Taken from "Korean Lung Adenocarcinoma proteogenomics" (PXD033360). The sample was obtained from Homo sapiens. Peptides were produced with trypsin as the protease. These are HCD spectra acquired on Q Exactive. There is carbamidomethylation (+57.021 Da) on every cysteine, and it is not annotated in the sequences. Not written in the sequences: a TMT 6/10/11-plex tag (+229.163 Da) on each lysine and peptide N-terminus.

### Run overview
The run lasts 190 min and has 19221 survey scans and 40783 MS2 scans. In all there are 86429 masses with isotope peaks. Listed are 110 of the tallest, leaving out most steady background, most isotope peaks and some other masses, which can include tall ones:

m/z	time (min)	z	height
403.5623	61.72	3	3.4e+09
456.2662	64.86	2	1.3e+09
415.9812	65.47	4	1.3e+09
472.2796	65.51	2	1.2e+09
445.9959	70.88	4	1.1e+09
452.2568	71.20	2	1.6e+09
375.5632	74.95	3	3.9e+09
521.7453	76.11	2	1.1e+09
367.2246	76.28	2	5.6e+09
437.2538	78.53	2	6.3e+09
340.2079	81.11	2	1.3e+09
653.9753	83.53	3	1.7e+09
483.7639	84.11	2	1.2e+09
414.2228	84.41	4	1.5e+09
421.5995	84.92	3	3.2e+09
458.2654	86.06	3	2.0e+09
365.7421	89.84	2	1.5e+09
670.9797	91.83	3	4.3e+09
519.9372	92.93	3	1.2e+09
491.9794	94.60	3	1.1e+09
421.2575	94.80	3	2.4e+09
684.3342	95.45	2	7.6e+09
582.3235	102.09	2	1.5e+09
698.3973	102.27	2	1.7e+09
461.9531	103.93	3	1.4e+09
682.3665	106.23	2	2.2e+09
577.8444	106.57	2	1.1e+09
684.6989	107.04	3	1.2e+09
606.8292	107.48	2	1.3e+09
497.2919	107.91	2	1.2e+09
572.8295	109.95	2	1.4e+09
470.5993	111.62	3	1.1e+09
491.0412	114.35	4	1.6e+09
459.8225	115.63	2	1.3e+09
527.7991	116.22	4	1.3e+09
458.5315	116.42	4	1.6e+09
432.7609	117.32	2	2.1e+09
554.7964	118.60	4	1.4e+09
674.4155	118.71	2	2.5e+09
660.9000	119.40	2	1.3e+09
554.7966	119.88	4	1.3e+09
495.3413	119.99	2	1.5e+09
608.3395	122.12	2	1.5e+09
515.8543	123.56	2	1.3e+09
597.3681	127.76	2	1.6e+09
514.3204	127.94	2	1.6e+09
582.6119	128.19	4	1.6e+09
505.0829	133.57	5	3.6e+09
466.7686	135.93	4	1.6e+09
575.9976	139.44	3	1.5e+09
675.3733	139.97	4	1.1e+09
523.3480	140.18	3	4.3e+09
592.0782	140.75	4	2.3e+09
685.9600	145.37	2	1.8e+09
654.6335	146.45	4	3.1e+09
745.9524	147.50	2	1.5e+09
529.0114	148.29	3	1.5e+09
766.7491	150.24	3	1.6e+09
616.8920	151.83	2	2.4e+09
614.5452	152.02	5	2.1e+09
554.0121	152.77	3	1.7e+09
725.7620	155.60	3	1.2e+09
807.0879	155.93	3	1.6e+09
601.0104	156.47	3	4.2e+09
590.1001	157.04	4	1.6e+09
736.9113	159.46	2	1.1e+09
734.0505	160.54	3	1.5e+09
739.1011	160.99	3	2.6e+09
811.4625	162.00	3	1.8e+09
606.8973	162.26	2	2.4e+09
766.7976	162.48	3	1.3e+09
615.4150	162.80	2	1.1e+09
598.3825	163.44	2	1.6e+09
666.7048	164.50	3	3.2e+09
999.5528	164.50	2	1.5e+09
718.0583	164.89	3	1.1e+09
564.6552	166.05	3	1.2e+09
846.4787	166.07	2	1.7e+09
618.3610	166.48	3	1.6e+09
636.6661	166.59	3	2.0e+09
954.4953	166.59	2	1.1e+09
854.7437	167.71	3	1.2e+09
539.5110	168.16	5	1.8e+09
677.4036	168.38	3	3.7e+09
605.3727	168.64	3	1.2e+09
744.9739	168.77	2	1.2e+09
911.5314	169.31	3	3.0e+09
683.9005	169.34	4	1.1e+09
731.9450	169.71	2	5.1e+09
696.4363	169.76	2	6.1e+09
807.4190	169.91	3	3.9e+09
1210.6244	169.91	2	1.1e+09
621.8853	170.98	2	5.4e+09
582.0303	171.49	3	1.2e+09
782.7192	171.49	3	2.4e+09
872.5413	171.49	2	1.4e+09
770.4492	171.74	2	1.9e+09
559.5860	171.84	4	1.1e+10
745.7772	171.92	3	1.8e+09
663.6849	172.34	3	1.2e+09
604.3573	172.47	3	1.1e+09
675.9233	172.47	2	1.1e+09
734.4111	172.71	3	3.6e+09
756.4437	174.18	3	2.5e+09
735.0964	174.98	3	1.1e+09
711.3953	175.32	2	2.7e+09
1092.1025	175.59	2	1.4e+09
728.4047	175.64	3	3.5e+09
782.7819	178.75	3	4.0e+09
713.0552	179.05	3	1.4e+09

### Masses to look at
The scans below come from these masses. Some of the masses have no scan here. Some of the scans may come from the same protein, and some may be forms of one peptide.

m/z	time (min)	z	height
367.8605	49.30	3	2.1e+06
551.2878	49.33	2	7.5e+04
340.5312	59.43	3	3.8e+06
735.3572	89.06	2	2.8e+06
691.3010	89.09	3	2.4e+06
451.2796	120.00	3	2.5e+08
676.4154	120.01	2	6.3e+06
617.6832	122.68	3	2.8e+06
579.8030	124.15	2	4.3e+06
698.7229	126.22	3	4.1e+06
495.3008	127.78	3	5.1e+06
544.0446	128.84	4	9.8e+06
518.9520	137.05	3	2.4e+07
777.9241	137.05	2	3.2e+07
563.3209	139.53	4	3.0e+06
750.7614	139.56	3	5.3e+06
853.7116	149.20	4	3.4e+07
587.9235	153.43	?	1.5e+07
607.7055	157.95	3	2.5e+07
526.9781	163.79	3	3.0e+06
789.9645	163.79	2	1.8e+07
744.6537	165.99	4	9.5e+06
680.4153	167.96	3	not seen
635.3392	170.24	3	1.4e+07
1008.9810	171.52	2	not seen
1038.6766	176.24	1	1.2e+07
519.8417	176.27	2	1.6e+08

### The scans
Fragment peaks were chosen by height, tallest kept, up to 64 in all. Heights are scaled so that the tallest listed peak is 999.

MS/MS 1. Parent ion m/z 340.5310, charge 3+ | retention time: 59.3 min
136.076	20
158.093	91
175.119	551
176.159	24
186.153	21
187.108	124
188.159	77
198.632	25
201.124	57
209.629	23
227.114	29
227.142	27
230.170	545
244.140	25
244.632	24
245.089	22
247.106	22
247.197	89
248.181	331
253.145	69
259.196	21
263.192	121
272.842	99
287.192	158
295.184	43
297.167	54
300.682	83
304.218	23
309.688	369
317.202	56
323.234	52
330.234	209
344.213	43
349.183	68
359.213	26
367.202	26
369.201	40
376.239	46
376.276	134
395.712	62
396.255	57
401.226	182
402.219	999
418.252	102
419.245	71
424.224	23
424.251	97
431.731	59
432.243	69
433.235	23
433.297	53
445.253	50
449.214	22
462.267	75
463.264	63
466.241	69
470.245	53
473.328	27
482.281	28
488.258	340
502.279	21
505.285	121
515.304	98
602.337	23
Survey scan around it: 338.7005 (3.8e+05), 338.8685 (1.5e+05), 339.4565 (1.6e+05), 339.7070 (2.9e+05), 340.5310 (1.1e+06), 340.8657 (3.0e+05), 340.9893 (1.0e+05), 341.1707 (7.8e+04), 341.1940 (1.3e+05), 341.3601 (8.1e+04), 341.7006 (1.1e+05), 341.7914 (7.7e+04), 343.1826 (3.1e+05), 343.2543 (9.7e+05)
Matched peaks: y1 +R 175.12 | y3 +SR 418.25 | y3++ 209.63 | y4 +S 505.29 | y4++ 253.15 | y5++ +I 309.69 | y6++ +D 367.20 | b1 +G 287.19 | b2 +D 402.22 | b3 +I 515.30 | b4 +S 602.34 | y1-NH3 158.09 | y3-NH3 401.23 | y4-NH3 488.26 | y4-H2O++ 244.14 | y4-NH3++ 244.63 | y5-H2O++ 300.68 | a1 259.20 | int. IS 201.12 | tag ion 230.17
Hits:
  GDISSRR, probability 90%
Protein: Spectrin alpha chain, non-erythrocytic 1 (SPTAN1, Q13813) (or a close relative)

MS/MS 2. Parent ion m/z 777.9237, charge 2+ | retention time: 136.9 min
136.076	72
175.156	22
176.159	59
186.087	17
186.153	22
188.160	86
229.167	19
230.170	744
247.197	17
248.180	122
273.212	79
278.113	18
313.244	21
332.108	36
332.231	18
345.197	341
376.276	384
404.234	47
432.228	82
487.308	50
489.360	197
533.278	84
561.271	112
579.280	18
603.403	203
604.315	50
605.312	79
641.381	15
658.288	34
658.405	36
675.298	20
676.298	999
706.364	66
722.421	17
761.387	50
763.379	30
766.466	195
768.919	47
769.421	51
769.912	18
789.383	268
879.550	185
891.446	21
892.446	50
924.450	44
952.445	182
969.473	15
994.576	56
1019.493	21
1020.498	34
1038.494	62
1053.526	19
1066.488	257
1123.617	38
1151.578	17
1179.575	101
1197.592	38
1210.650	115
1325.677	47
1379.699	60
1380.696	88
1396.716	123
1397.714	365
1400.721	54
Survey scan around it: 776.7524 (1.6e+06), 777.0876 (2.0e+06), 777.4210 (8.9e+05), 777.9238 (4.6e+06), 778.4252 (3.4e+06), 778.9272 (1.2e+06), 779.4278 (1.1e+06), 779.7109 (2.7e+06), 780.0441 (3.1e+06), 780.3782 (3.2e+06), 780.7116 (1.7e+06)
Matched peaks: y1 +K 376.28 | y2 +L 489.36 | y3 +N 603.40 | y4 +Y 766.47 | y5 +I 879.55 | y6 +D 994.58 | y7 +E 1123.62 | y8 +S 1210.65 | b1 +D 345.20 | b2 +S 432.23 | b3 +E 561.27 | b4 +D 676.30 | b5 +I 789.38 | b6 +Y 952.45 | b7 +N 1066.49 | b8 +L 1179.58 | b4-H2O 658.29 | a2 404.23 | a3 533.28 | a5 761.39 | a6 924.45 | a7 1038.49 | a8 1151.58 | precursor-H2O++ 768.92 | int. YN 278.11 | int. SED 332.11 | Imm-Y 136.08 | tag ion 230.17 | precursor-H2O++ 13C 769.42
Hits:
  DSEDIYNLK, probability 99%
Protein: Carboxymethylenebutenolidase homolog (CMBL, Q96DG6)

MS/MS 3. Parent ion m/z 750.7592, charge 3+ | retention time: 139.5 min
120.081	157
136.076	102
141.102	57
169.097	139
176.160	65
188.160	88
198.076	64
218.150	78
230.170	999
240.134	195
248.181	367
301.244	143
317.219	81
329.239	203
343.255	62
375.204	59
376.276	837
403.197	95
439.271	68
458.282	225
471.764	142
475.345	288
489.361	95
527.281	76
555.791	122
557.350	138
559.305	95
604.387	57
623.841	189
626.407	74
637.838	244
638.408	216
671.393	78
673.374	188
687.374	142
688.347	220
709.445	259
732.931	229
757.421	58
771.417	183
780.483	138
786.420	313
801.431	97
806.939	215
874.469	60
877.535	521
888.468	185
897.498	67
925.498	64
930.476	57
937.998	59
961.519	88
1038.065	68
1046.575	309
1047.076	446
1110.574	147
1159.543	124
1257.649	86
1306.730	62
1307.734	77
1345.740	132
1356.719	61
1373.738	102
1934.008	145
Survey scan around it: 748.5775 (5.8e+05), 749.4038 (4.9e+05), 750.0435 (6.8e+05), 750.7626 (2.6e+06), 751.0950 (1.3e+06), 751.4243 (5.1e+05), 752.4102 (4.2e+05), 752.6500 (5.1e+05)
Matched peaks: y1 +K 376.28 | y2 +V 475.35 | y3 +Y 638.41 | y4 +A 709.45 | y5 +A 780.48 | y6 +P 877.54 | y6++ 439.27 | y11++ 732.93 | y15++ 961.52 | b1 +V 329.24 | b2 +E 458.28 | b3 +V 557.35 | b4 +N 671.39 | b5 +D 786.42 | b6++ +R 471.76 | b9++ +QGF 637.84 | b10 +V 1373.74 | b10++ 687.37 | b12++ +PA 771.42 | b13++ +A 806.94 | b14++ +Y 888.47 | b15++ +V 938.00 | b6-NH3 925.50 | b7-NH3++ 527.28 | b8-NH3 1110.57 | b8-NH3++ 555.79 | b9-NH3 1257.65 | b10-NH3 1356.72 | a1 301.24 | a10 1345.74 | int. PA-CO 141.10 | int. PA 169.10 | int. PAA 240.13 | int. PAAY 403.20 | Imm-F 120.08 | Imm-Y 136.08 | tag ion 230.17
Hits:
  VEVNDRQGFVPAAYVK, probability 99%
Protein: Spectrin alpha chain, non-erythrocytic 1 (SPTAN1, Q13813)

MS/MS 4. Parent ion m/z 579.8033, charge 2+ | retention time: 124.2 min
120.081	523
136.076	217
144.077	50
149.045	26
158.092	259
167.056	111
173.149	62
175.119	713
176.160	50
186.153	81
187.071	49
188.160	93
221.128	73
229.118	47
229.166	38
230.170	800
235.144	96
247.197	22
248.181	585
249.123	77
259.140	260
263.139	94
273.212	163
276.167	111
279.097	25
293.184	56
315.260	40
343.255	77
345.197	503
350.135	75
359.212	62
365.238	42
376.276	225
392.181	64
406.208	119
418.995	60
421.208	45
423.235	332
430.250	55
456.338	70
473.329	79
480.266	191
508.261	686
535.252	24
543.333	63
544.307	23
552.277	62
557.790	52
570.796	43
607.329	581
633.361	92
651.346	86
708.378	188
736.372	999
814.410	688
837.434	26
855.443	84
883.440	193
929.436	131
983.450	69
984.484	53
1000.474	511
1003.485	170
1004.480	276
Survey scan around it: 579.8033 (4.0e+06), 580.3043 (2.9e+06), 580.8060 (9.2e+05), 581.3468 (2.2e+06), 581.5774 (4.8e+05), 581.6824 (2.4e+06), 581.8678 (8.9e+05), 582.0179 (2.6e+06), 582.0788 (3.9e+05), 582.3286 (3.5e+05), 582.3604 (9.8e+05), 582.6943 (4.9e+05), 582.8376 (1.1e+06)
Matched peaks: y1 +R 175.12 | y2 +T 276.17 | y3 +F 423.24 | y4 +E 552.28 | y5 +V 651.35 | y6 +Y 814.41 | b1 +D 345.20 | b2 +Y 508.26 | b3 +V 607.33 | b4 +E 736.37 | b5 +F 883.44 | b6 +T 984.48 | y1-NH3 158.09 | y2-NH3 259.14 | y3-NH3 406.21 | y4-NH3 535.25 | a2 480.27 | a4 708.38 | a5 855.44 | precursor-H2O++ 570.80 | int. FT-CO 221.13 | int. VE 229.12 | int. YV-CO 235.14 | int. FT 249.12 | int. YV 263.14 | int. YVE 392.18 | Imm-F 120.08 | Imm-Y 136.08 | tag ion 230.17
Hits:
  DYVEFTR, probability 99%
Protein: Spectrin alpha chain, non-erythrocytic 1 (SPTAN1, Q13813)

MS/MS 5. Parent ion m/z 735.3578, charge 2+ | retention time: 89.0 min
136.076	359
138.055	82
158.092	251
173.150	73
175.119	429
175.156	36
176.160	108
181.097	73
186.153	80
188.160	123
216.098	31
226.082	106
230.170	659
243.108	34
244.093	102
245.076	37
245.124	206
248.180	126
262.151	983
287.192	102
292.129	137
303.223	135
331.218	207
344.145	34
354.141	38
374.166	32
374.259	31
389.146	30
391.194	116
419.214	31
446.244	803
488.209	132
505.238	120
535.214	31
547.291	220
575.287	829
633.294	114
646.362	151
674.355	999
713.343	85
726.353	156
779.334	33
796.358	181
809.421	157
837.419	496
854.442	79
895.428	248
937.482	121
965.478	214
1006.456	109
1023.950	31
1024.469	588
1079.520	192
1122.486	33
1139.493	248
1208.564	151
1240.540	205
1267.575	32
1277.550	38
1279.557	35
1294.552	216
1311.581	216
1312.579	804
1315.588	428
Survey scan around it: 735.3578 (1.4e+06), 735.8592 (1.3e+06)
Matched peaks: y1 +R 175.12 | y2 +S 262.15 | y3 +E 391.19 | y4 +N 505.24 | y5 +Q 633.29 | y6 +Y 796.36 | y7 +V 895.43 | y8 +E 1024.47 | y9 +D 1139.49 | b1 +T 331.22 | b2 +D 446.24 | b3 +E 575.29 | b4 +V 674.36 | b5 +Y 837.42 | b6 +Q 965.48 | b7 +N 1079.52 | b8 +E 1208.56 | y1-NH3 158.09 | y2-NH3 245.12 | y3-NH3 374.17 | y4-NH3 488.21 | y6-NH3 779.33 | y8-H2O 1006.46 | a1 303.22 | a3 547.29 | a4 646.36 | a5 809.42 | a6 937.48 | precursor-H2O++ 726.35 | int. NE-CO 216.10 | int. NE-H2O 226.08 | int. QN 243.11 | int. NE 244.09 | int. DE 245.08 | int. YQ 292.13 | int. DEV 344.15 | int. YQNE 535.21 | Imm-Y 136.08 | tag ion 230.17
Hits:
  TDEVYQNESR, probability 99%
Protein: Myoferlin (MYOF, Q9NZM1)

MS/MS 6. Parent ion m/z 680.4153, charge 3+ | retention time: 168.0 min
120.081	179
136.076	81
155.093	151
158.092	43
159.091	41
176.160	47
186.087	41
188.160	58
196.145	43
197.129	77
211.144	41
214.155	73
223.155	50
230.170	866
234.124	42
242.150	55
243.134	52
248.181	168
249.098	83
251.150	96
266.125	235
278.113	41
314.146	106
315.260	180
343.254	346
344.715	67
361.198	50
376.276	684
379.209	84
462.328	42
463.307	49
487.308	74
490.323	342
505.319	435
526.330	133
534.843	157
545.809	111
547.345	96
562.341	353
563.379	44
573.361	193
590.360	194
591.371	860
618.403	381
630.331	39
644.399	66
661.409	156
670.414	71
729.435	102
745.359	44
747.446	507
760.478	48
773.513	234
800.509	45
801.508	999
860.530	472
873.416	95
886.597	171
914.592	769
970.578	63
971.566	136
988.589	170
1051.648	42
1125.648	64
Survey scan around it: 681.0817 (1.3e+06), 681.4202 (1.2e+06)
Matched peaks: y1 +K 376.28 | y2 +E 505.32 | y3 +L 618.40 | y4 +E 747.45 | y5 +I 860.53 | y6 +Q 988.59 | y7 +H 1125.65 | b1 +I 343.25 | b2 +F 490.32 | b3 +T 591.37 | b5 +PL 801.51 | b6 +L 914.59 | b7 +H 1051.65 | b7++ 526.33 | b8++ +Q 590.36 | y2-H2O 487.31 | y4-H2O 729.44 | y6-H2O 970.58 | y6-NH3 971.57 | b3-H2O 573.36 | b4-H2O 670.41 | a1 315.26 | a2 462.33 | a3 563.38 | a5 773.51 | a6 886.60 | int. PL 211.14 | int. QI-CO 214.16 | int. LH-CO 223.16 | int. QI 242.15 | int. IE 243.13 | int. LH 251.15 | int. HQ 266.13 | int. LHQ 379.21 | Imm-F 120.08 | tag ion 230.17
Hits:
  IFTPLLHQIELEK, probability 99%
Protein: Glucose-6-phosphate 1-dehydrogenase (G6PD, P11413)

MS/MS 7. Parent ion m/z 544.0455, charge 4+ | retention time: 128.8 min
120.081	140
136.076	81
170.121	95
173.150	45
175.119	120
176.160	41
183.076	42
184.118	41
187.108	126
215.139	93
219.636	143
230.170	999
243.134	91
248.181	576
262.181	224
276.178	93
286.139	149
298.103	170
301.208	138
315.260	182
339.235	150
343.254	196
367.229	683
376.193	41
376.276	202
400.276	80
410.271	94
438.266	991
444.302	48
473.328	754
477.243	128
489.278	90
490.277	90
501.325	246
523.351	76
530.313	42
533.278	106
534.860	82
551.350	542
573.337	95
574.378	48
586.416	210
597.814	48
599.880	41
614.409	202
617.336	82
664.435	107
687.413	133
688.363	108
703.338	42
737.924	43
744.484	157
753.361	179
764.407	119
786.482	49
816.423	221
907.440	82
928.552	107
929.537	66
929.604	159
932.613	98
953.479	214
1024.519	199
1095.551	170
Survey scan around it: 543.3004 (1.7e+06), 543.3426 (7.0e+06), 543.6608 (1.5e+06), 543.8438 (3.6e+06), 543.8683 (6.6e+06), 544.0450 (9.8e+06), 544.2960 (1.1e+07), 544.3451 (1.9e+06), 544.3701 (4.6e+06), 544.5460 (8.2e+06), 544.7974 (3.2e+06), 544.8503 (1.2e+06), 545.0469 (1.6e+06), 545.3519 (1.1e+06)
Matched peaks: y5 573.34 | y6 +D 688.36 | y7 +Q 816.42 | y8 +H 953.48 | y8++ 477.24 | y9 +A 1024.52 | y10 +A 1095.55 | y11++ +V 597.81 | b1 +H 367.23 | b1++ 184.12 | b2 +A 438.27 | b2++ 219.64 | b3 +L 551.35 | b3++ 276.18 | b4 +L 664.44 | b7++ +EAD 490.28 | y3-H2O 286.14 | a1 339.24 | a2 410.27 | a3 523.35 | tag ion 230.17
Hits:
  HALLEADVAAHQDRIDGI, probability 99%
Protein: Spectrin alpha chain, non-erythrocytic 1 (SPTAN1, Q13813)

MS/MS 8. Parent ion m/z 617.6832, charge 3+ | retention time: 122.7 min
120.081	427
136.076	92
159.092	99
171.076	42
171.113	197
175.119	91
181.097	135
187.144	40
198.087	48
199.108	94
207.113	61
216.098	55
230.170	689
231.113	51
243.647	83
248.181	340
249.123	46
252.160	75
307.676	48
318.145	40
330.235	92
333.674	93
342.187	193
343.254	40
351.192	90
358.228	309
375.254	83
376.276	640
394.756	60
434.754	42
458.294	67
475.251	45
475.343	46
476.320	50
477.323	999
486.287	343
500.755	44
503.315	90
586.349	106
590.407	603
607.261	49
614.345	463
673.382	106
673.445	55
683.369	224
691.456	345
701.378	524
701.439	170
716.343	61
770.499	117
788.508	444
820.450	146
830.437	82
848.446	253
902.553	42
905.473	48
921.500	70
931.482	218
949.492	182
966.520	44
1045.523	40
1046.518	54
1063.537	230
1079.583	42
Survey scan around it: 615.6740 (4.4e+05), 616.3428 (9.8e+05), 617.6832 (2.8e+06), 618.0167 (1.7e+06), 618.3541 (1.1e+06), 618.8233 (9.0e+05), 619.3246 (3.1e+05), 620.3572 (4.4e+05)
Matched peaks: y1 +K 376.28 | y2 +T 477.32 | y3 +L 590.41 | y4 +T 691.46 | y5 +P 788.51 | y5++ 394.76 | y6 +N 902.55 | b1 +Q 358.23 | b2 +Q 486.29 | b3 +Q 614.35 | b4 +S 701.38 | b5 +F 848.45 | b6 +T 949.49 | b7 +N 1063.54 | y4-H2O 673.45 | y5-H2O 770.50 | b5-H2O 830.44 | b6-H2O 931.48 | b7-H2O 1045.52 | b7-NH3 1046.52 | a1 330.24 | a2 458.29 | a3 586.35 | a4 673.38 | a5 820.45 | a6 921.50 | int. PT-CO 171.11 | int. PT-H2O 181.10 | int. QS-H2O 198.09 | int. PT 199.11 | int. QS 216.10 | int. FT-H2O 231.11 | int. FT 249.12 | Imm-F 120.08 | tag ion 230.17
Hits:
  QQQSFTNPTLTK, probability 99%
Protein: Peroxisomal membrane protein PEX13 (PEX13, Q92968)

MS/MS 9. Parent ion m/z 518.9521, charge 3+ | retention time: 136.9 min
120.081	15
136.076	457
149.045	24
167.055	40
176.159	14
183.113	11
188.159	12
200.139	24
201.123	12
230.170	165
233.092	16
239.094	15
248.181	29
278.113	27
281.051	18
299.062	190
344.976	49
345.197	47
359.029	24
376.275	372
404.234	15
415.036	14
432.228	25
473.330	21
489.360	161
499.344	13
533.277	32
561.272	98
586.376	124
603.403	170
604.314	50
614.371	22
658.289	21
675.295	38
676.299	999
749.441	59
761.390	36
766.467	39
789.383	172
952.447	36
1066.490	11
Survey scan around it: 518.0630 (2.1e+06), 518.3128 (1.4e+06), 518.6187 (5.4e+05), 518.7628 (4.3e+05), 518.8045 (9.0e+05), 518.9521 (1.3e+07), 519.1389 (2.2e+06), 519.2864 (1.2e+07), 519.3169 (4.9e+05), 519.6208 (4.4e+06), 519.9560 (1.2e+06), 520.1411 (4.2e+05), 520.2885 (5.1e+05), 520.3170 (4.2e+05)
The same neutral mass as scan 2, in a different charge state and at about the same time. Shared peaks include scan 2's b4, b5, b6, b7, y1, y2, y3 and y4.
Matched peaks: y1 +K 376.28 | y2 +L 489.36 | y3 +N 603.40 | y4 +Y 766.47 | b1 +D 345.20 | b2 +S 432.23 | b3 +E 561.27 | b4 +D 676.30 | b5 +I 789.38 | b6 +Y 952.45 | b7 +N 1066.49 | y3-NH3 586.38 | y4-NH3 749.44 | b4-H2O 658.29 | a2 404.23 | a3 533.28 | a5 761.39 | int. YN 278.11 | Imm-Y 136.08 | tag ion 230.17
Hits:
  DSEDIYNLK, probability 99%
Protein: Carboxymethylenebutenolidase homolog (CMBL, Q96DG6)

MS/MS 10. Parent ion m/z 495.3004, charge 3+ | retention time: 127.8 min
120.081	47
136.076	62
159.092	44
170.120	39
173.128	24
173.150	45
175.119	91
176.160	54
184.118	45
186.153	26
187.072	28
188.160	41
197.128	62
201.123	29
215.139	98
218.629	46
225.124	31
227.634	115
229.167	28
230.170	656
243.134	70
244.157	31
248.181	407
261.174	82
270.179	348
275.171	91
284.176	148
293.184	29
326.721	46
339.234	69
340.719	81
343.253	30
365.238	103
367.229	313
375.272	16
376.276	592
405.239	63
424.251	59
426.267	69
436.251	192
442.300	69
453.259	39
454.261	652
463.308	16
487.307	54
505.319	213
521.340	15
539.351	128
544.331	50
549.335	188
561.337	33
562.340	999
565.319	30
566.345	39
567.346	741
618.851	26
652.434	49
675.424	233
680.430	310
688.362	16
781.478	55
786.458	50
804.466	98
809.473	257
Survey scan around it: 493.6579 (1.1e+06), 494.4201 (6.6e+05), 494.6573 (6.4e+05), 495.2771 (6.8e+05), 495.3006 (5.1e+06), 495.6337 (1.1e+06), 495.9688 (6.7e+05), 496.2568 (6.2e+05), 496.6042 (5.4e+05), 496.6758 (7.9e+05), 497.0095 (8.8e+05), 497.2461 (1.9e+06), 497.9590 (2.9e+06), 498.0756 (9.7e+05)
Matched peaks: y1 +K 376.28 | y2 +E 505.32 | y3 +G 562.34 | y4 +L 675.42 | y5 +E 804.47 | b1 +H 367.23 | b1++ 184.12 | b2 +S 454.26 | b2++ 227.63 | b3 +L 567.35 | b3++ 284.18 | b4 +L 680.43 | b4++ 340.72 | b5 +E 809.47 | b5++ 405.24 | y2-H2O 487.31 | y2-H2O++ 244.16 | y3-H2O 544.33 | y5-H2O 786.46 | b2-H2O 436.25 | b2-H2O++ 218.63 | b3-H2O 549.34 | b3-H2O++ 275.17 | a1 339.23 | a2 426.27 | a3 539.35 | a4 652.43 | a5 781.48 | int. SL-CO 173.13 | int. GE 187.07 | int. SL 201.12 | int. LE-CO 215.14 | int. LE-H2O 225.12 | int. LE 243.13 | tag ion 230.17
Hits:
  HSLLELGEK, probability 99%
Protein: Spectrin alpha chain, non-erythrocytic 1 (SPTAN1, Q13813)

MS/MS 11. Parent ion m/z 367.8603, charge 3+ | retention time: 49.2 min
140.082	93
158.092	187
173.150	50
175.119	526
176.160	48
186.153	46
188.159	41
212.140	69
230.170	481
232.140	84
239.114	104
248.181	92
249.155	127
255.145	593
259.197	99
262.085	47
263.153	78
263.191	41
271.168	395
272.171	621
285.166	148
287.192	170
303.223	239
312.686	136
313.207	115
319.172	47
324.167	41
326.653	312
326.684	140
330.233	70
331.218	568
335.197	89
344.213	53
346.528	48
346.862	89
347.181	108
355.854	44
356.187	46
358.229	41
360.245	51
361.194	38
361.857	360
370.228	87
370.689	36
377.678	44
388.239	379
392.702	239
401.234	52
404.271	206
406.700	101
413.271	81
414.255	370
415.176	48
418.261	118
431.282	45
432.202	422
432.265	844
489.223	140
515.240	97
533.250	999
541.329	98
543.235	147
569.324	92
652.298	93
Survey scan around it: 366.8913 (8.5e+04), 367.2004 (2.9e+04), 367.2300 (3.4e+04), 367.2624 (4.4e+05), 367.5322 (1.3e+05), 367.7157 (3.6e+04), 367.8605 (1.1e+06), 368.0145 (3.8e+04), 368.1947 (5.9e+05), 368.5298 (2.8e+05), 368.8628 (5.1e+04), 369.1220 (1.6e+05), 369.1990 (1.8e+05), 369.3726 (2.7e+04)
Matched peaks: y1 +R 175.12 | y2 +P 272.17 | y3 +C 432.20 | y4 +T 533.25 | b1 +T 331.22 | b2 +T 432.27 | b3 +H 569.32 | b3++ 285.17 | y1-NH3 158.09 | y2-NH3 255.15 | y3-NH3 415.18 | y4-H2O 515.24 | y5-H2O 652.30 | y5-H2O++ 326.65 | b2-H2O 414.26 | b4-H2O++ 326.68 | b5-H2O++ 406.70 | a1 303.22 | a2 404.27 | a3 541.33 | precursor-H2O+++ 361.86 | int. TH 239.11 | int. TC 262.09 | tag ion 230.17
Hits:
  TTHTCPR, probability 99%
Protein: Immunoglobulin heavy constant gamma 3 (IGHG3, P01860)

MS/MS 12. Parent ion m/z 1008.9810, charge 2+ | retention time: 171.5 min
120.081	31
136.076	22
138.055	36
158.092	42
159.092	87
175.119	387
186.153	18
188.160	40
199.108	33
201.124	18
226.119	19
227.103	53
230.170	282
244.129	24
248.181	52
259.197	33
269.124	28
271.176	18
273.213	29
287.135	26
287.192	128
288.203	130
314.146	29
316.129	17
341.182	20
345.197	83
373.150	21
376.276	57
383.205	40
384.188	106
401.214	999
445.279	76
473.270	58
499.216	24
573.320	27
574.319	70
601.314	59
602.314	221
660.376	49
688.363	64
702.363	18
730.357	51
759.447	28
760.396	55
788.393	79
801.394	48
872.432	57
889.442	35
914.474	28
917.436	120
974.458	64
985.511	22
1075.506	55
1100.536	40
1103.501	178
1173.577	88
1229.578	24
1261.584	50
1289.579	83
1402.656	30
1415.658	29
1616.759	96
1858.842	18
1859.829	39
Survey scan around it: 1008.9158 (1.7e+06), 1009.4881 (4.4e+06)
Matched peaks: y1 +R 175.12 | y3 +PE 401.21 | y7 914.47 | y9 +GE 1100.54 | y10 +E 1229.58 | y11 +W 1415.66 | b1 +G 287.19 | b2 +W 473.27 | b3 +E 602.31 | b4 +W 788.39 | b5 +E 917.44 | b6 +G 974.46 | b7 +E 1103.50 | b8 +W 1289.58 | b9 +I 1402.66 | b11 +VD 1616.76 | y1-NH3 158.09 | y2-NH3 287.14 | y3-H2O 383.21 | y3-NH3 384.19 | y4-NH3 499.22 | a1 259.20 | a2 445.28 | a3 574.32 | a4 760.40 | a5 889.44 | a7 1075.51 | a8 1261.58 | int. PE-CO 199.11 | int. PE 227.10 | int. WE 316.13 | int. WEG 373.15 | Imm-W 159.09 | tag ion 230.17
Hits:
  GWEWEGEWIVDPER, probability 90%
Protein: Myoferlin (MYOF, Q9NZM1)

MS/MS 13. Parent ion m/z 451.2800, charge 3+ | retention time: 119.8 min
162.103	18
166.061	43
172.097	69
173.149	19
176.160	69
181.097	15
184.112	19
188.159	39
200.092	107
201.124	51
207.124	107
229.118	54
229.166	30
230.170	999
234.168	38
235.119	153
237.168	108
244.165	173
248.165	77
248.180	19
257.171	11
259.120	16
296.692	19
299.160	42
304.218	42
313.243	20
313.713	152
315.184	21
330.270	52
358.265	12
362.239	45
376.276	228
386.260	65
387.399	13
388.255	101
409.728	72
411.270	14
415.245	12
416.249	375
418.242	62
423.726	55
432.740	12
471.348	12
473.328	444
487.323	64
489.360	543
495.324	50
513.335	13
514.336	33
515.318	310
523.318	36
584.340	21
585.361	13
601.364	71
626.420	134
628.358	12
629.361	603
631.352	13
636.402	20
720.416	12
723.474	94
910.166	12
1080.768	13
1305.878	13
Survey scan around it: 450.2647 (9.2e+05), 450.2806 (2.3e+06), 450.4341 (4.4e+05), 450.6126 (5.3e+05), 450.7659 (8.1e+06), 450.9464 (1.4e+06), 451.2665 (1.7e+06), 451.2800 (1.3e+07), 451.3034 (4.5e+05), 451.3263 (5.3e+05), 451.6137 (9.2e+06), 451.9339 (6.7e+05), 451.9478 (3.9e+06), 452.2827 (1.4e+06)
Matched peaks: y2 +KL 489.36 | y3 +H 626.42 | y3++ 313.71 | y4 +P 723.47 | y4++ 362.24 | b1 +W 416.25 | b2 +V 515.32 | b3 +N 629.36 | y2-H2O 471.35 | b5-NH3++ 423.73 | a1 388.26 | a2 487.32 | a3 601.36 | int. PH-CO 207.12 | int. PH 235.12 | int. HK 495.32 | tag ion 230.17
Hits:
  WVNPHKL, probability 95%
Protein: Glucose-6-phosphate 1-dehydrogenase (G6PD, P11413)

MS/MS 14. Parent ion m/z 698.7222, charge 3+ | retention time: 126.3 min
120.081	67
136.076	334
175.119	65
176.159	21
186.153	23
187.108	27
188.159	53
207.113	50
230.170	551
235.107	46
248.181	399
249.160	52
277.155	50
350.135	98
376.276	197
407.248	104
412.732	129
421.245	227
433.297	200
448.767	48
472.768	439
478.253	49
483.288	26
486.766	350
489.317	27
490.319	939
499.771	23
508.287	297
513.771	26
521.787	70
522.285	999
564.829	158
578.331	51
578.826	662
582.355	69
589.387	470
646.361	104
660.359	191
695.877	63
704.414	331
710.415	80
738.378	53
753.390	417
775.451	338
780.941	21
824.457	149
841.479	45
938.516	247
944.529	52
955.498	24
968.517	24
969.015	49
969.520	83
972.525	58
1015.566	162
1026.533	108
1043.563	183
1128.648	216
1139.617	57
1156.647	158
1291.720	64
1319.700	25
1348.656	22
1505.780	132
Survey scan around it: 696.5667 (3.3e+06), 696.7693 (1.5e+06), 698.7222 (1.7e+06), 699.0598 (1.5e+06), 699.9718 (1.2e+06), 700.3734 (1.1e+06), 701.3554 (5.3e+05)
Matched peaks: y1 +K 376.28 | y2 +G 433.30 | y3 +G 490.32 | y4 +V 589.39 | y5 +D 704.41 | y6 +A 775.45 | y7 +Y 938.52 | b5 841.48 | b5++ 421.25 | b6 +M 972.53 | b6++ 486.77 | b7 +A 1043.56 | b7++ 522.29 | b8 +L 1156.65 | b8++ 578.83 | b9 +Y 1319.70 | b9++ 660.36 | b10++ +A 695.88 | b11 +D 1505.78 | b11++ 753.39 | b2-NH3 483.29 | b3-NH3 582.36 | b4-NH3 710.42 | b5-NH3 824.46 | b5-NH3++ 412.73 | b6-NH3 955.50 | b6-NH3++ 478.25 | b7-NH3 1026.53 | b7-NH3++ 513.77 | b8-NH3 1139.62 | a6 944.53 | a7 1015.57 | a8 1128.65 | a9 1291.72 | int. YA-CO 207.11 | int. YA 235.11 | int. LY-CO 249.16 | int. LY 277.16 | int. YAD 350.14 | Imm-Y 136.08 | tag ion 230.17
Hits:
  NRVQNMALYADVGGK, probability 99%
Protein: Translocon-associated protein subunit delta (SSR4, P51571)

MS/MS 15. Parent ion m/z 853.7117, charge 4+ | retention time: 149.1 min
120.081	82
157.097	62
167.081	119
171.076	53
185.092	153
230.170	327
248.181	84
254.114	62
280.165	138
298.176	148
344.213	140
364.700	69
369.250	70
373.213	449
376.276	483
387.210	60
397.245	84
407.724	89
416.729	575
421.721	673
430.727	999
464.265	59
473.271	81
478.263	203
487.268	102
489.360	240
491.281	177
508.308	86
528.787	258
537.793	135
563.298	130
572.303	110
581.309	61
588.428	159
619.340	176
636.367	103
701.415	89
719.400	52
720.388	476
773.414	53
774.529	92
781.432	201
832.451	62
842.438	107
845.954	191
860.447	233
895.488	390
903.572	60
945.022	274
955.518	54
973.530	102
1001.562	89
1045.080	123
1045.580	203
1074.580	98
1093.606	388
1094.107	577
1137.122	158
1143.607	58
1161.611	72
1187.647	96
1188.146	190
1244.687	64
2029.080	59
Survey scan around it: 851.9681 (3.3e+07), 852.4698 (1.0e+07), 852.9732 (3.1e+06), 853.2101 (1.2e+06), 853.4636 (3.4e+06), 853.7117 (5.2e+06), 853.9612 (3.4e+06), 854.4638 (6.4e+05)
Matched peaks: y1 +K 376.28 | y2 +I 489.36 | y3 +V 588.43 | y5 +SV 774.53 | y6 +E 903.57 | y11++ 701.42 | y12++ +C 781.43 | y13++ +E 845.95 | y14++ +V 895.49 | y15++ +V 945.02 | y16++ +L 1001.56 | y17++ +S 1045.08 | y18++ +P 1093.61 | y19++ +S 1137.12 | y20++ +T 1187.65 | b1 +N 344.21 | b2 +F 491.28 | b3 +Q 619.34 | b2-H2O 473.27 | b5-CH4SO 773.41 | b6-CH4SO 860.45 | b7-CH4SO 973.53 | b8-CH4SO 1074.58 | b9-CH4SO 1161.61 | int. PSL-H2O 280.17 | int. PSL 298.18 | int. PSLV 397.25 | Imm-F 120.08 | tag ion 230.17 | y17++ 13C 1045.58 | y18++ 13C 1094.11 | y20++ 13C 1188.15
Hits:
  NFQM[Oxidation]ASITSPSLVVECGGERVESVVIK picked at isotope +1, probability 99%
Protein: Myoferlin (MYOF, Q9NZM1)

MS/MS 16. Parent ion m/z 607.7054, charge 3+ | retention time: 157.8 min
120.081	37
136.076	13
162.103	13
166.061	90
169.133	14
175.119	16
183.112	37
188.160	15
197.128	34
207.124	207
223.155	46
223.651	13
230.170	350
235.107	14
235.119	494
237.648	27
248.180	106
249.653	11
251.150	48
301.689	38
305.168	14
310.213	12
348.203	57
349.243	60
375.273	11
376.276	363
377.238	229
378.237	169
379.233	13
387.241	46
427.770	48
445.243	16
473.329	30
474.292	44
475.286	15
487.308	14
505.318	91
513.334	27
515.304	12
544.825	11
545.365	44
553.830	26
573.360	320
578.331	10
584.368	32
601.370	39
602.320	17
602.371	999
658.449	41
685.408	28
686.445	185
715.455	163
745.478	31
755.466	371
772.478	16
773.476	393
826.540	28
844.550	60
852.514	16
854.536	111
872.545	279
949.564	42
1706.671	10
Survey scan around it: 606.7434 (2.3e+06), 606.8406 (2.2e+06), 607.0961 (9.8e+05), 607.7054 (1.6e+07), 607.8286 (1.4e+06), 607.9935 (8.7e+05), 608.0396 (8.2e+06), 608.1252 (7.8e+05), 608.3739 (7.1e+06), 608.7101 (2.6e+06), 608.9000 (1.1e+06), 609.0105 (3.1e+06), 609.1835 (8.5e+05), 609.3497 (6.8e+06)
Matched peaks: y1 +K 376.28 | y2 +E 505.32 | y3 +P 602.37 | y3++ 301.69 | y4 +L 715.46 | y5 +H 852.51 | y6 +P 949.56 | y6++ 475.29 | b1 +F 377.24 | b2 +P 474.29 | b3 +V 573.36 | b4 +I 686.45 | b5 +S 773.48 | b6 +V 872.55 | b8++ +PH 553.83 | y2-H2O 487.31 | b5-H2O 755.47 | b6-H2O 854.54 | b8-H2O++ 544.83 | b9-H2O++ 601.37 | a1 349.24 | a3 545.37 | a4 658.45 | a5 745.48 | a6 844.55 | int. PV-CO 169.13 | int. PV 197.13 | int. PH-CO 207.12 | int. HL-CO 223.16 | int. PH 235.12 | int. HL 251.15 | int. PVI 310.21 | int. PHL 348.20 | Imm-F 120.08 | tag ion 230.17
Hits:
  FPVISVPHLPEK, probability 99%
Protein: Sorting nexin-18 (SNX18, Q96RF0)

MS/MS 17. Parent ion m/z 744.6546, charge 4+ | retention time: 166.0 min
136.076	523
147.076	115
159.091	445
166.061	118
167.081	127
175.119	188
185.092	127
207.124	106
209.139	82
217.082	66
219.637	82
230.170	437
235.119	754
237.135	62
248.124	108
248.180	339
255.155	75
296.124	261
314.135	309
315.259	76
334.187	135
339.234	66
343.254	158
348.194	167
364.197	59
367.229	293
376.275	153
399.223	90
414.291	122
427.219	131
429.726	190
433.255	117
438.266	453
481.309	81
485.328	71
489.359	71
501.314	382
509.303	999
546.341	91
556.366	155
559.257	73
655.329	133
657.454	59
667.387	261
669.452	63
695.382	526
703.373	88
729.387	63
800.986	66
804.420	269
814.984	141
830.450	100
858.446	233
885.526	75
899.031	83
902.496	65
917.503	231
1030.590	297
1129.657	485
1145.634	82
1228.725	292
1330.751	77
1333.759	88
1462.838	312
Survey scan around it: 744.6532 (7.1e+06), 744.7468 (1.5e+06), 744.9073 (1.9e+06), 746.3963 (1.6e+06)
Matched peaks: y1 +R 175.12 | y4 +NVI 501.31 | y6 +SD 703.37 | y7 +T 804.42 | y8 +L 917.50 | y9 +L 1030.59 | y10 +V 1129.66 | y11 +V 1228.73 | y13 +PH 1462.84 | b1 +H 367.23 | b2 +A 438.27 | b2++ 219.64 | b3 +A 509.30 | b3++ 255.16 | b4 +W 695.38 | b4++ 348.19 | b5 +Y 858.45 | b5++ 429.73 | a1 339.23 | a3 481.31 | a4 667.39 | a5 830.45 | int. PS-H2O 167.08 | int. PS 185.09 | int. PH-CO 207.12 | int. HV-CO 209.14 | int. SE 217.08 | int. PH 235.12 | int. HV 237.14 | int. PSE-H2O 296.12 | int. PSE 314.14 | int. PHV 334.19 | int. PSEI 427.22 | int. PHVV 433.26 | int. PHVVL 546.34 | int. PSEILD 655.33 | Imm-Y 136.08 | Imm-W 159.09 | tag ion 230.17
Hits:
  HAAWYPSEILDPHVVLLTSDNVIR picked at isotope +1, probability 99%
Protein: Nuclear pore complex protein Nup88 (NUP88, Q99567)

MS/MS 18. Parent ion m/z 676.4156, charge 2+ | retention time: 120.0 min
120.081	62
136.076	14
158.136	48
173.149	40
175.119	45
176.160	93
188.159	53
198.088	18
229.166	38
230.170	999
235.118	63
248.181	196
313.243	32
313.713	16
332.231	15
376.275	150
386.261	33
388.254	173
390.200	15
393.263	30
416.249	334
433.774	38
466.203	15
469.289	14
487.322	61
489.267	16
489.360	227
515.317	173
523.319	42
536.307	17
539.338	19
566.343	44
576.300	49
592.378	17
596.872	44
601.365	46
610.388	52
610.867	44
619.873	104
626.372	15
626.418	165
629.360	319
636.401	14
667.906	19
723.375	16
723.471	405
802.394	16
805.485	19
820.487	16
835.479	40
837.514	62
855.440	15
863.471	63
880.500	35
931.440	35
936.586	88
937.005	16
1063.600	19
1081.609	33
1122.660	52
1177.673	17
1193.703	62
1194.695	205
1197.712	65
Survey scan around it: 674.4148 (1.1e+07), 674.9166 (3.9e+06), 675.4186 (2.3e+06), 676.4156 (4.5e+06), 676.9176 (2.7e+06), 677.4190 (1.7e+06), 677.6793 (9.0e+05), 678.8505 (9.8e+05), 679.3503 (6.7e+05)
Same neutral mass as scan 13, at another charge and at about the same time. Shared peaks include that scan's b1, b2, b3, y2, y3 and y4.
Matched peaks: y2 +KL 489.36 | y3 +H 626.42 | y4 +P 723.47 | y5 +N 837.51 | y6 +V 936.59 | b1 +W 416.25 | b2 +V 515.32 | b3 +N 629.36 | b5 +PH 863.47 | b6++ +K 610.87 | y5-NH3 820.49 | a1 388.25 | a2 487.32 | a3 601.37 | a5 835.48 | precursor-NH3++ 667.91 | int. PH 235.12 | int. PHK 592.38 | tag ion 230.17
Hits:
  WVNPHKL, probability 99%
Protein: Glucose-6-phosphate 1-dehydrogenase (G6PD, P11413)

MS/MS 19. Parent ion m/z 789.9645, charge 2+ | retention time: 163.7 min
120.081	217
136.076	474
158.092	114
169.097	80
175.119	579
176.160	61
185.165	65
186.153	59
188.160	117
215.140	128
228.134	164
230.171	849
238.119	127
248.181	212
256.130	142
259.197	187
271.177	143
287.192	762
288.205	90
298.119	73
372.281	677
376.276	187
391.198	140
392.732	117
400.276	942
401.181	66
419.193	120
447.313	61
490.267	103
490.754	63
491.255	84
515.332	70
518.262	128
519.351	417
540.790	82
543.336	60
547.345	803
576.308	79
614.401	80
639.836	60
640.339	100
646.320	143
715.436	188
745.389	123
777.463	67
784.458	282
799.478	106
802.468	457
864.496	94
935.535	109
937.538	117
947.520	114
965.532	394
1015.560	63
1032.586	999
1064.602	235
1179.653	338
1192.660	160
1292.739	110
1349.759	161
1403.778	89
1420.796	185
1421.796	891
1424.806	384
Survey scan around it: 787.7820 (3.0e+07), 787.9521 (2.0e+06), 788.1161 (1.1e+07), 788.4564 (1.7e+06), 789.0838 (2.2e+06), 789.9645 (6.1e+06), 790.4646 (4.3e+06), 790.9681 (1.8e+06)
Matched peaks: y1 +R 175.12 | y2 +I 288.21 | y4 +QV 515.33 | y5 +V 614.40 | y6 +Y 777.46 | y7 +S 864.50 | y8 +A 935.54 | y9 +P 1032.59 | y10 +F 1179.65 | y11 +L 1292.74 | b1 +G 287.19 | b2 +L 400.28 | b3 +F 547.35 | b5 +PA 715.44 | b6 +S 802.47 | b7 +Y 965.53 | b8 +V 1064.60 | b9 +Q 1192.66 | y1-NH3 158.09 | y2-NH3 271.18 | y9-NH3 1015.56 | b6-H2O 784.46 | b7-H2O 947.52 | a1 259.20 | a2 372.28 | a3 519.35 | a7 937.54 | int. PA 169.10 | int. VQ 228.13 | int. PAS-H2O 238.12 | int. PAS 256.13 | int. YVQ 391.20 | int. PASY 419.19 | int. YVQV 490.27 | int. PASYV 518.26 | int. PASYVQ 646.32 | Imm-F 120.08 | Imm-Y 136.08 | tag ion 230.17
Hits:
  GLFPASYVQVIR, probability 99%
Protein: Sorting nexin-18 (SNX18, Q96RF0)

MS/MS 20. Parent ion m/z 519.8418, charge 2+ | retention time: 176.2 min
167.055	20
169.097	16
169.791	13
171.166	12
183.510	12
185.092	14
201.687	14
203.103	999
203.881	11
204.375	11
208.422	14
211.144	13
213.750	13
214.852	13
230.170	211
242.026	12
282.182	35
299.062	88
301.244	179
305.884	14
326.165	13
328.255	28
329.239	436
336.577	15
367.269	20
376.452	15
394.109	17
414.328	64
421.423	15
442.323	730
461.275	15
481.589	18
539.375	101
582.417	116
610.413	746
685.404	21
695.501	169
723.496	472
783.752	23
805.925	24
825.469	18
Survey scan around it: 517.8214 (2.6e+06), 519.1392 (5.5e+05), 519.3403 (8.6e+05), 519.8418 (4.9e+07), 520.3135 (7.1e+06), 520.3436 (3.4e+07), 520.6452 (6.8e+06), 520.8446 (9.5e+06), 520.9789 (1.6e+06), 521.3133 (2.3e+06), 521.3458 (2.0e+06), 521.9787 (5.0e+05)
Matched peaks: y2 +PS 203.10 | b1 +V 329.24 | b2 +L 442.32 | b3 +P 539.38 | b4 +A 610.41 | b5 +L 723.50 | y2-H2O 185.09 | a1 301.24 | a2 414.33 | a4 582.42 | a5 695.50 | int. PA 169.10 | int. LP 211.14 | int. LPA 282.18 | tag ion 230.17
Hits:
  VLPALLPS, probability 99%
Protein: Fumarylacetoacetase (FAH, P16930)

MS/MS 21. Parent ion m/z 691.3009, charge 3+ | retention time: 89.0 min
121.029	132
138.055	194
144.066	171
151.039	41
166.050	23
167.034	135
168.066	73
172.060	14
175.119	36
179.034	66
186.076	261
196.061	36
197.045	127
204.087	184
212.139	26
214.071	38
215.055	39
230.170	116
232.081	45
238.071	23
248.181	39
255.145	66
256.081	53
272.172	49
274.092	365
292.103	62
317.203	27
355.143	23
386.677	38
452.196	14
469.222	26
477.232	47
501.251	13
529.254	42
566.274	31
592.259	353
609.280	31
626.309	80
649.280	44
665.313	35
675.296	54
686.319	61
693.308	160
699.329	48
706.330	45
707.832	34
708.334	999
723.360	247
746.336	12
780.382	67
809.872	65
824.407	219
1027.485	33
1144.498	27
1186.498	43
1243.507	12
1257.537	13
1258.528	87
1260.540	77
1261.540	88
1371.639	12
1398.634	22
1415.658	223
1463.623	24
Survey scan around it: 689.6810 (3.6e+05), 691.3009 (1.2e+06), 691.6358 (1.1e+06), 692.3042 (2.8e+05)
Matched peaks: y1 +R 175.12 | y2 +P 272.17 | y4 +PC 529.25 | y5 +P 626.31 | y6 +P 723.36 | y7 +T 824.41 | b1 +S 317.20 | b2 +C 477.23 | b3 +D 592.26 | b4 +T 693.31 | b8 1144.50 | y2-NH3 255.15 | y5-NH3 609.28 | y6-NH3 706.33 | b4-H2O 675.30 | a4 665.31 | HexNAc fragment 138.06 | HexNAc fragment 144.07 | HexNAc-2H2O 168.07 | HexNAc-H2O 186.08 | HexNAc 204.09 | NeuAc-H2O 274.09 | NeuAc 292.10 | Y0++ 708.33 | Y1++ 809.87 | Y0 1415.66 | int. PPC 355.14 | int. PPPC 452.20 | tag ion 230.17
Hits:
  SCDTPPPCPR with O-linked sugar of composition HexNAc1Hex1NeuAc1 (+656.228 Da) (unlocalised), probability 90%
Protein: Immunoglobulin heavy constant gamma 3 (IGHG3, P01860)

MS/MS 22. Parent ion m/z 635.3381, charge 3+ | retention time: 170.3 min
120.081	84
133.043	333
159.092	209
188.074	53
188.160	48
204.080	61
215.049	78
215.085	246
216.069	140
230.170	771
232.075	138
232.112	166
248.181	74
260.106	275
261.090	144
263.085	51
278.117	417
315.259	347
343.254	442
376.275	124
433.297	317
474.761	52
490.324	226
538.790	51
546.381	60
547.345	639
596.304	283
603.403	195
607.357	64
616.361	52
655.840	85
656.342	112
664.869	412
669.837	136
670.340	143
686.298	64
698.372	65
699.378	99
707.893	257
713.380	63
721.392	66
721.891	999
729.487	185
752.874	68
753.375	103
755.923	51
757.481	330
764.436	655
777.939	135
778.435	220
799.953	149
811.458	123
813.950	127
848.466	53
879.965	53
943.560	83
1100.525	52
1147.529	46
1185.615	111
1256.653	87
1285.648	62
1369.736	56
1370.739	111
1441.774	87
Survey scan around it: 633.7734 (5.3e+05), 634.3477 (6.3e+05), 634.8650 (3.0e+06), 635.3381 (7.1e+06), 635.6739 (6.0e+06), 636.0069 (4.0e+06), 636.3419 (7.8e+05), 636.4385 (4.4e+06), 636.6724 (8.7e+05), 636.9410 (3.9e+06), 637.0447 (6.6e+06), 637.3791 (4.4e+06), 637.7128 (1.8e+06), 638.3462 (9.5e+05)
Matched peaks: y2 +CV 278.12 | y9 1147.53 | b1 +I 343.25 | b2 +F 490.32 | b3 +G 547.35 | b5 +PI 757.48 | b6 +W 943.56 | b8++ +NR 607.36 | b9++ +D 664.87 | b10++ +N 721.89 | b11++ +I 778.44 | b12++ +A 813.95 | y2-H2O 260.11 | b10-NH3++ 713.38 | a1 315.26 | a5 729.49 | int. AC-CO 204.08 | int. AC 232.08 | Imm-F 120.08 | Imm-C(cam) 133.04 | Imm-W 159.09 | tag ion 230.17
Hits:
  IFGPIWNRDNIACV, probability 99%
Protein: Glucose-6-phosphate 1-dehydrogenase (G6PD, P11413)

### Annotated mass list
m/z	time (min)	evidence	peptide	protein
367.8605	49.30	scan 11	TTHTCPR	IGHG3
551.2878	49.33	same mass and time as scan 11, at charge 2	TTHTCPR	IGHG3
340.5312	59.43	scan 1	GDISSRR	SPTAN1 (or a close relative)
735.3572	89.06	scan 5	TDEVYQNESR	MYOF
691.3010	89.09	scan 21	SCDTPPPCPR with O-linked sugar of composition HexNAc1Hex1NeuAc1 (+656.228 Da); the site is not settled	IGHG3
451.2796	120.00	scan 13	WVNPHKL	G6PD
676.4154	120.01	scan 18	WVNPHKL	G6PD
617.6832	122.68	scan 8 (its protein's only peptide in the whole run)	QQQSFTNPTLTK	PEX13 (rests on one peptide)
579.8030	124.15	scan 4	DYVEFTR	SPTAN1
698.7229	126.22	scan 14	NRVQNMALYADVGGK	SSR4
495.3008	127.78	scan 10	HSLLELGEK	SPTAN1
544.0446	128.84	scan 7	HALLEADVAAHQDRIDGI	SPTAN1
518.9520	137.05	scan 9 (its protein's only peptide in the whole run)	DSEDIYNLK	CMBL (rests on one peptide)
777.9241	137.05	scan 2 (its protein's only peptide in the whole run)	DSEDIYNLK	CMBL (rests on one peptide)
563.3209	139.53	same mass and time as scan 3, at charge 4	VEVNDRQGFVPAAYVK	SPTAN1
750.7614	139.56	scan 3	VEVNDRQGFVPAAYVK	SPTAN1
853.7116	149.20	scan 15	NFQM[Oxidation]ASITSPSLVVECGGERVESVVIK picked at isotope +1	MYOF
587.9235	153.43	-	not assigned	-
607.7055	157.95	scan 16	FPVISVPHLPEK	SNX18
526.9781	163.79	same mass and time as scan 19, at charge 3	GLFPASYVQVIR	SNX18
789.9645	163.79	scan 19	GLFPASYVQVIR	SNX18
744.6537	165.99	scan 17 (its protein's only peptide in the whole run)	HAAWYPSEILDPHVVLLTSDNVIR picked at isotope +1	NUP88 (rests on one peptide)
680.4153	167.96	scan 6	IFTPLLHQIELEK	G6PD
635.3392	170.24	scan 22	IFGPIWNRDNIACV	G6PD
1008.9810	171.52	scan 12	GWEWEGEWIVDPER	MYOF
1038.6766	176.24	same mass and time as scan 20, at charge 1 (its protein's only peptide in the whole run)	VLPALLPS	FAH (rests on one peptide)
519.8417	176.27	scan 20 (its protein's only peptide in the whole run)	VLPALLPS	FAH (rests on one peptide)

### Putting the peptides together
- Scans 1, 3, 4, 7 and 10: 5 peptides of Spectrin alpha chain, non-erythrocytic 1 (SPTAN1, Q13813). These scans cover residues 720-737, 1007-1022, 1074-1082, 1520-1526 and 2461-2467 of its 2472 residues. 1 of the peptides could also come from a close relative.
- Scans 5, 12 and 15: 3 peptides of Myoferlin (MYOF, Q9NZM1). These scans cover residues 904-917, 931-940 and 1318-1344 of its 2061 residues.
- Scans 6, 13, 18 and 22: 3 peptides of Glucose-6-phosphate 1-dehydrogenase (G6PD, P11413). These scans cover residues 220-233, 464-476 and 509-515 of its 515 residues.
- Scans 11 and 21: 2 peptides of Immunoglobulin heavy constant gamma 3 (IGHG3, P01860). These scans cover residues 107-113 and 119-128 of its 446 residues.
- Scans 16 and 19: 2 peptides of Sorting nexin-18 (SNX18, Q96RF0). These scans cover residues 49-60 and 327-338 of its 628 residues.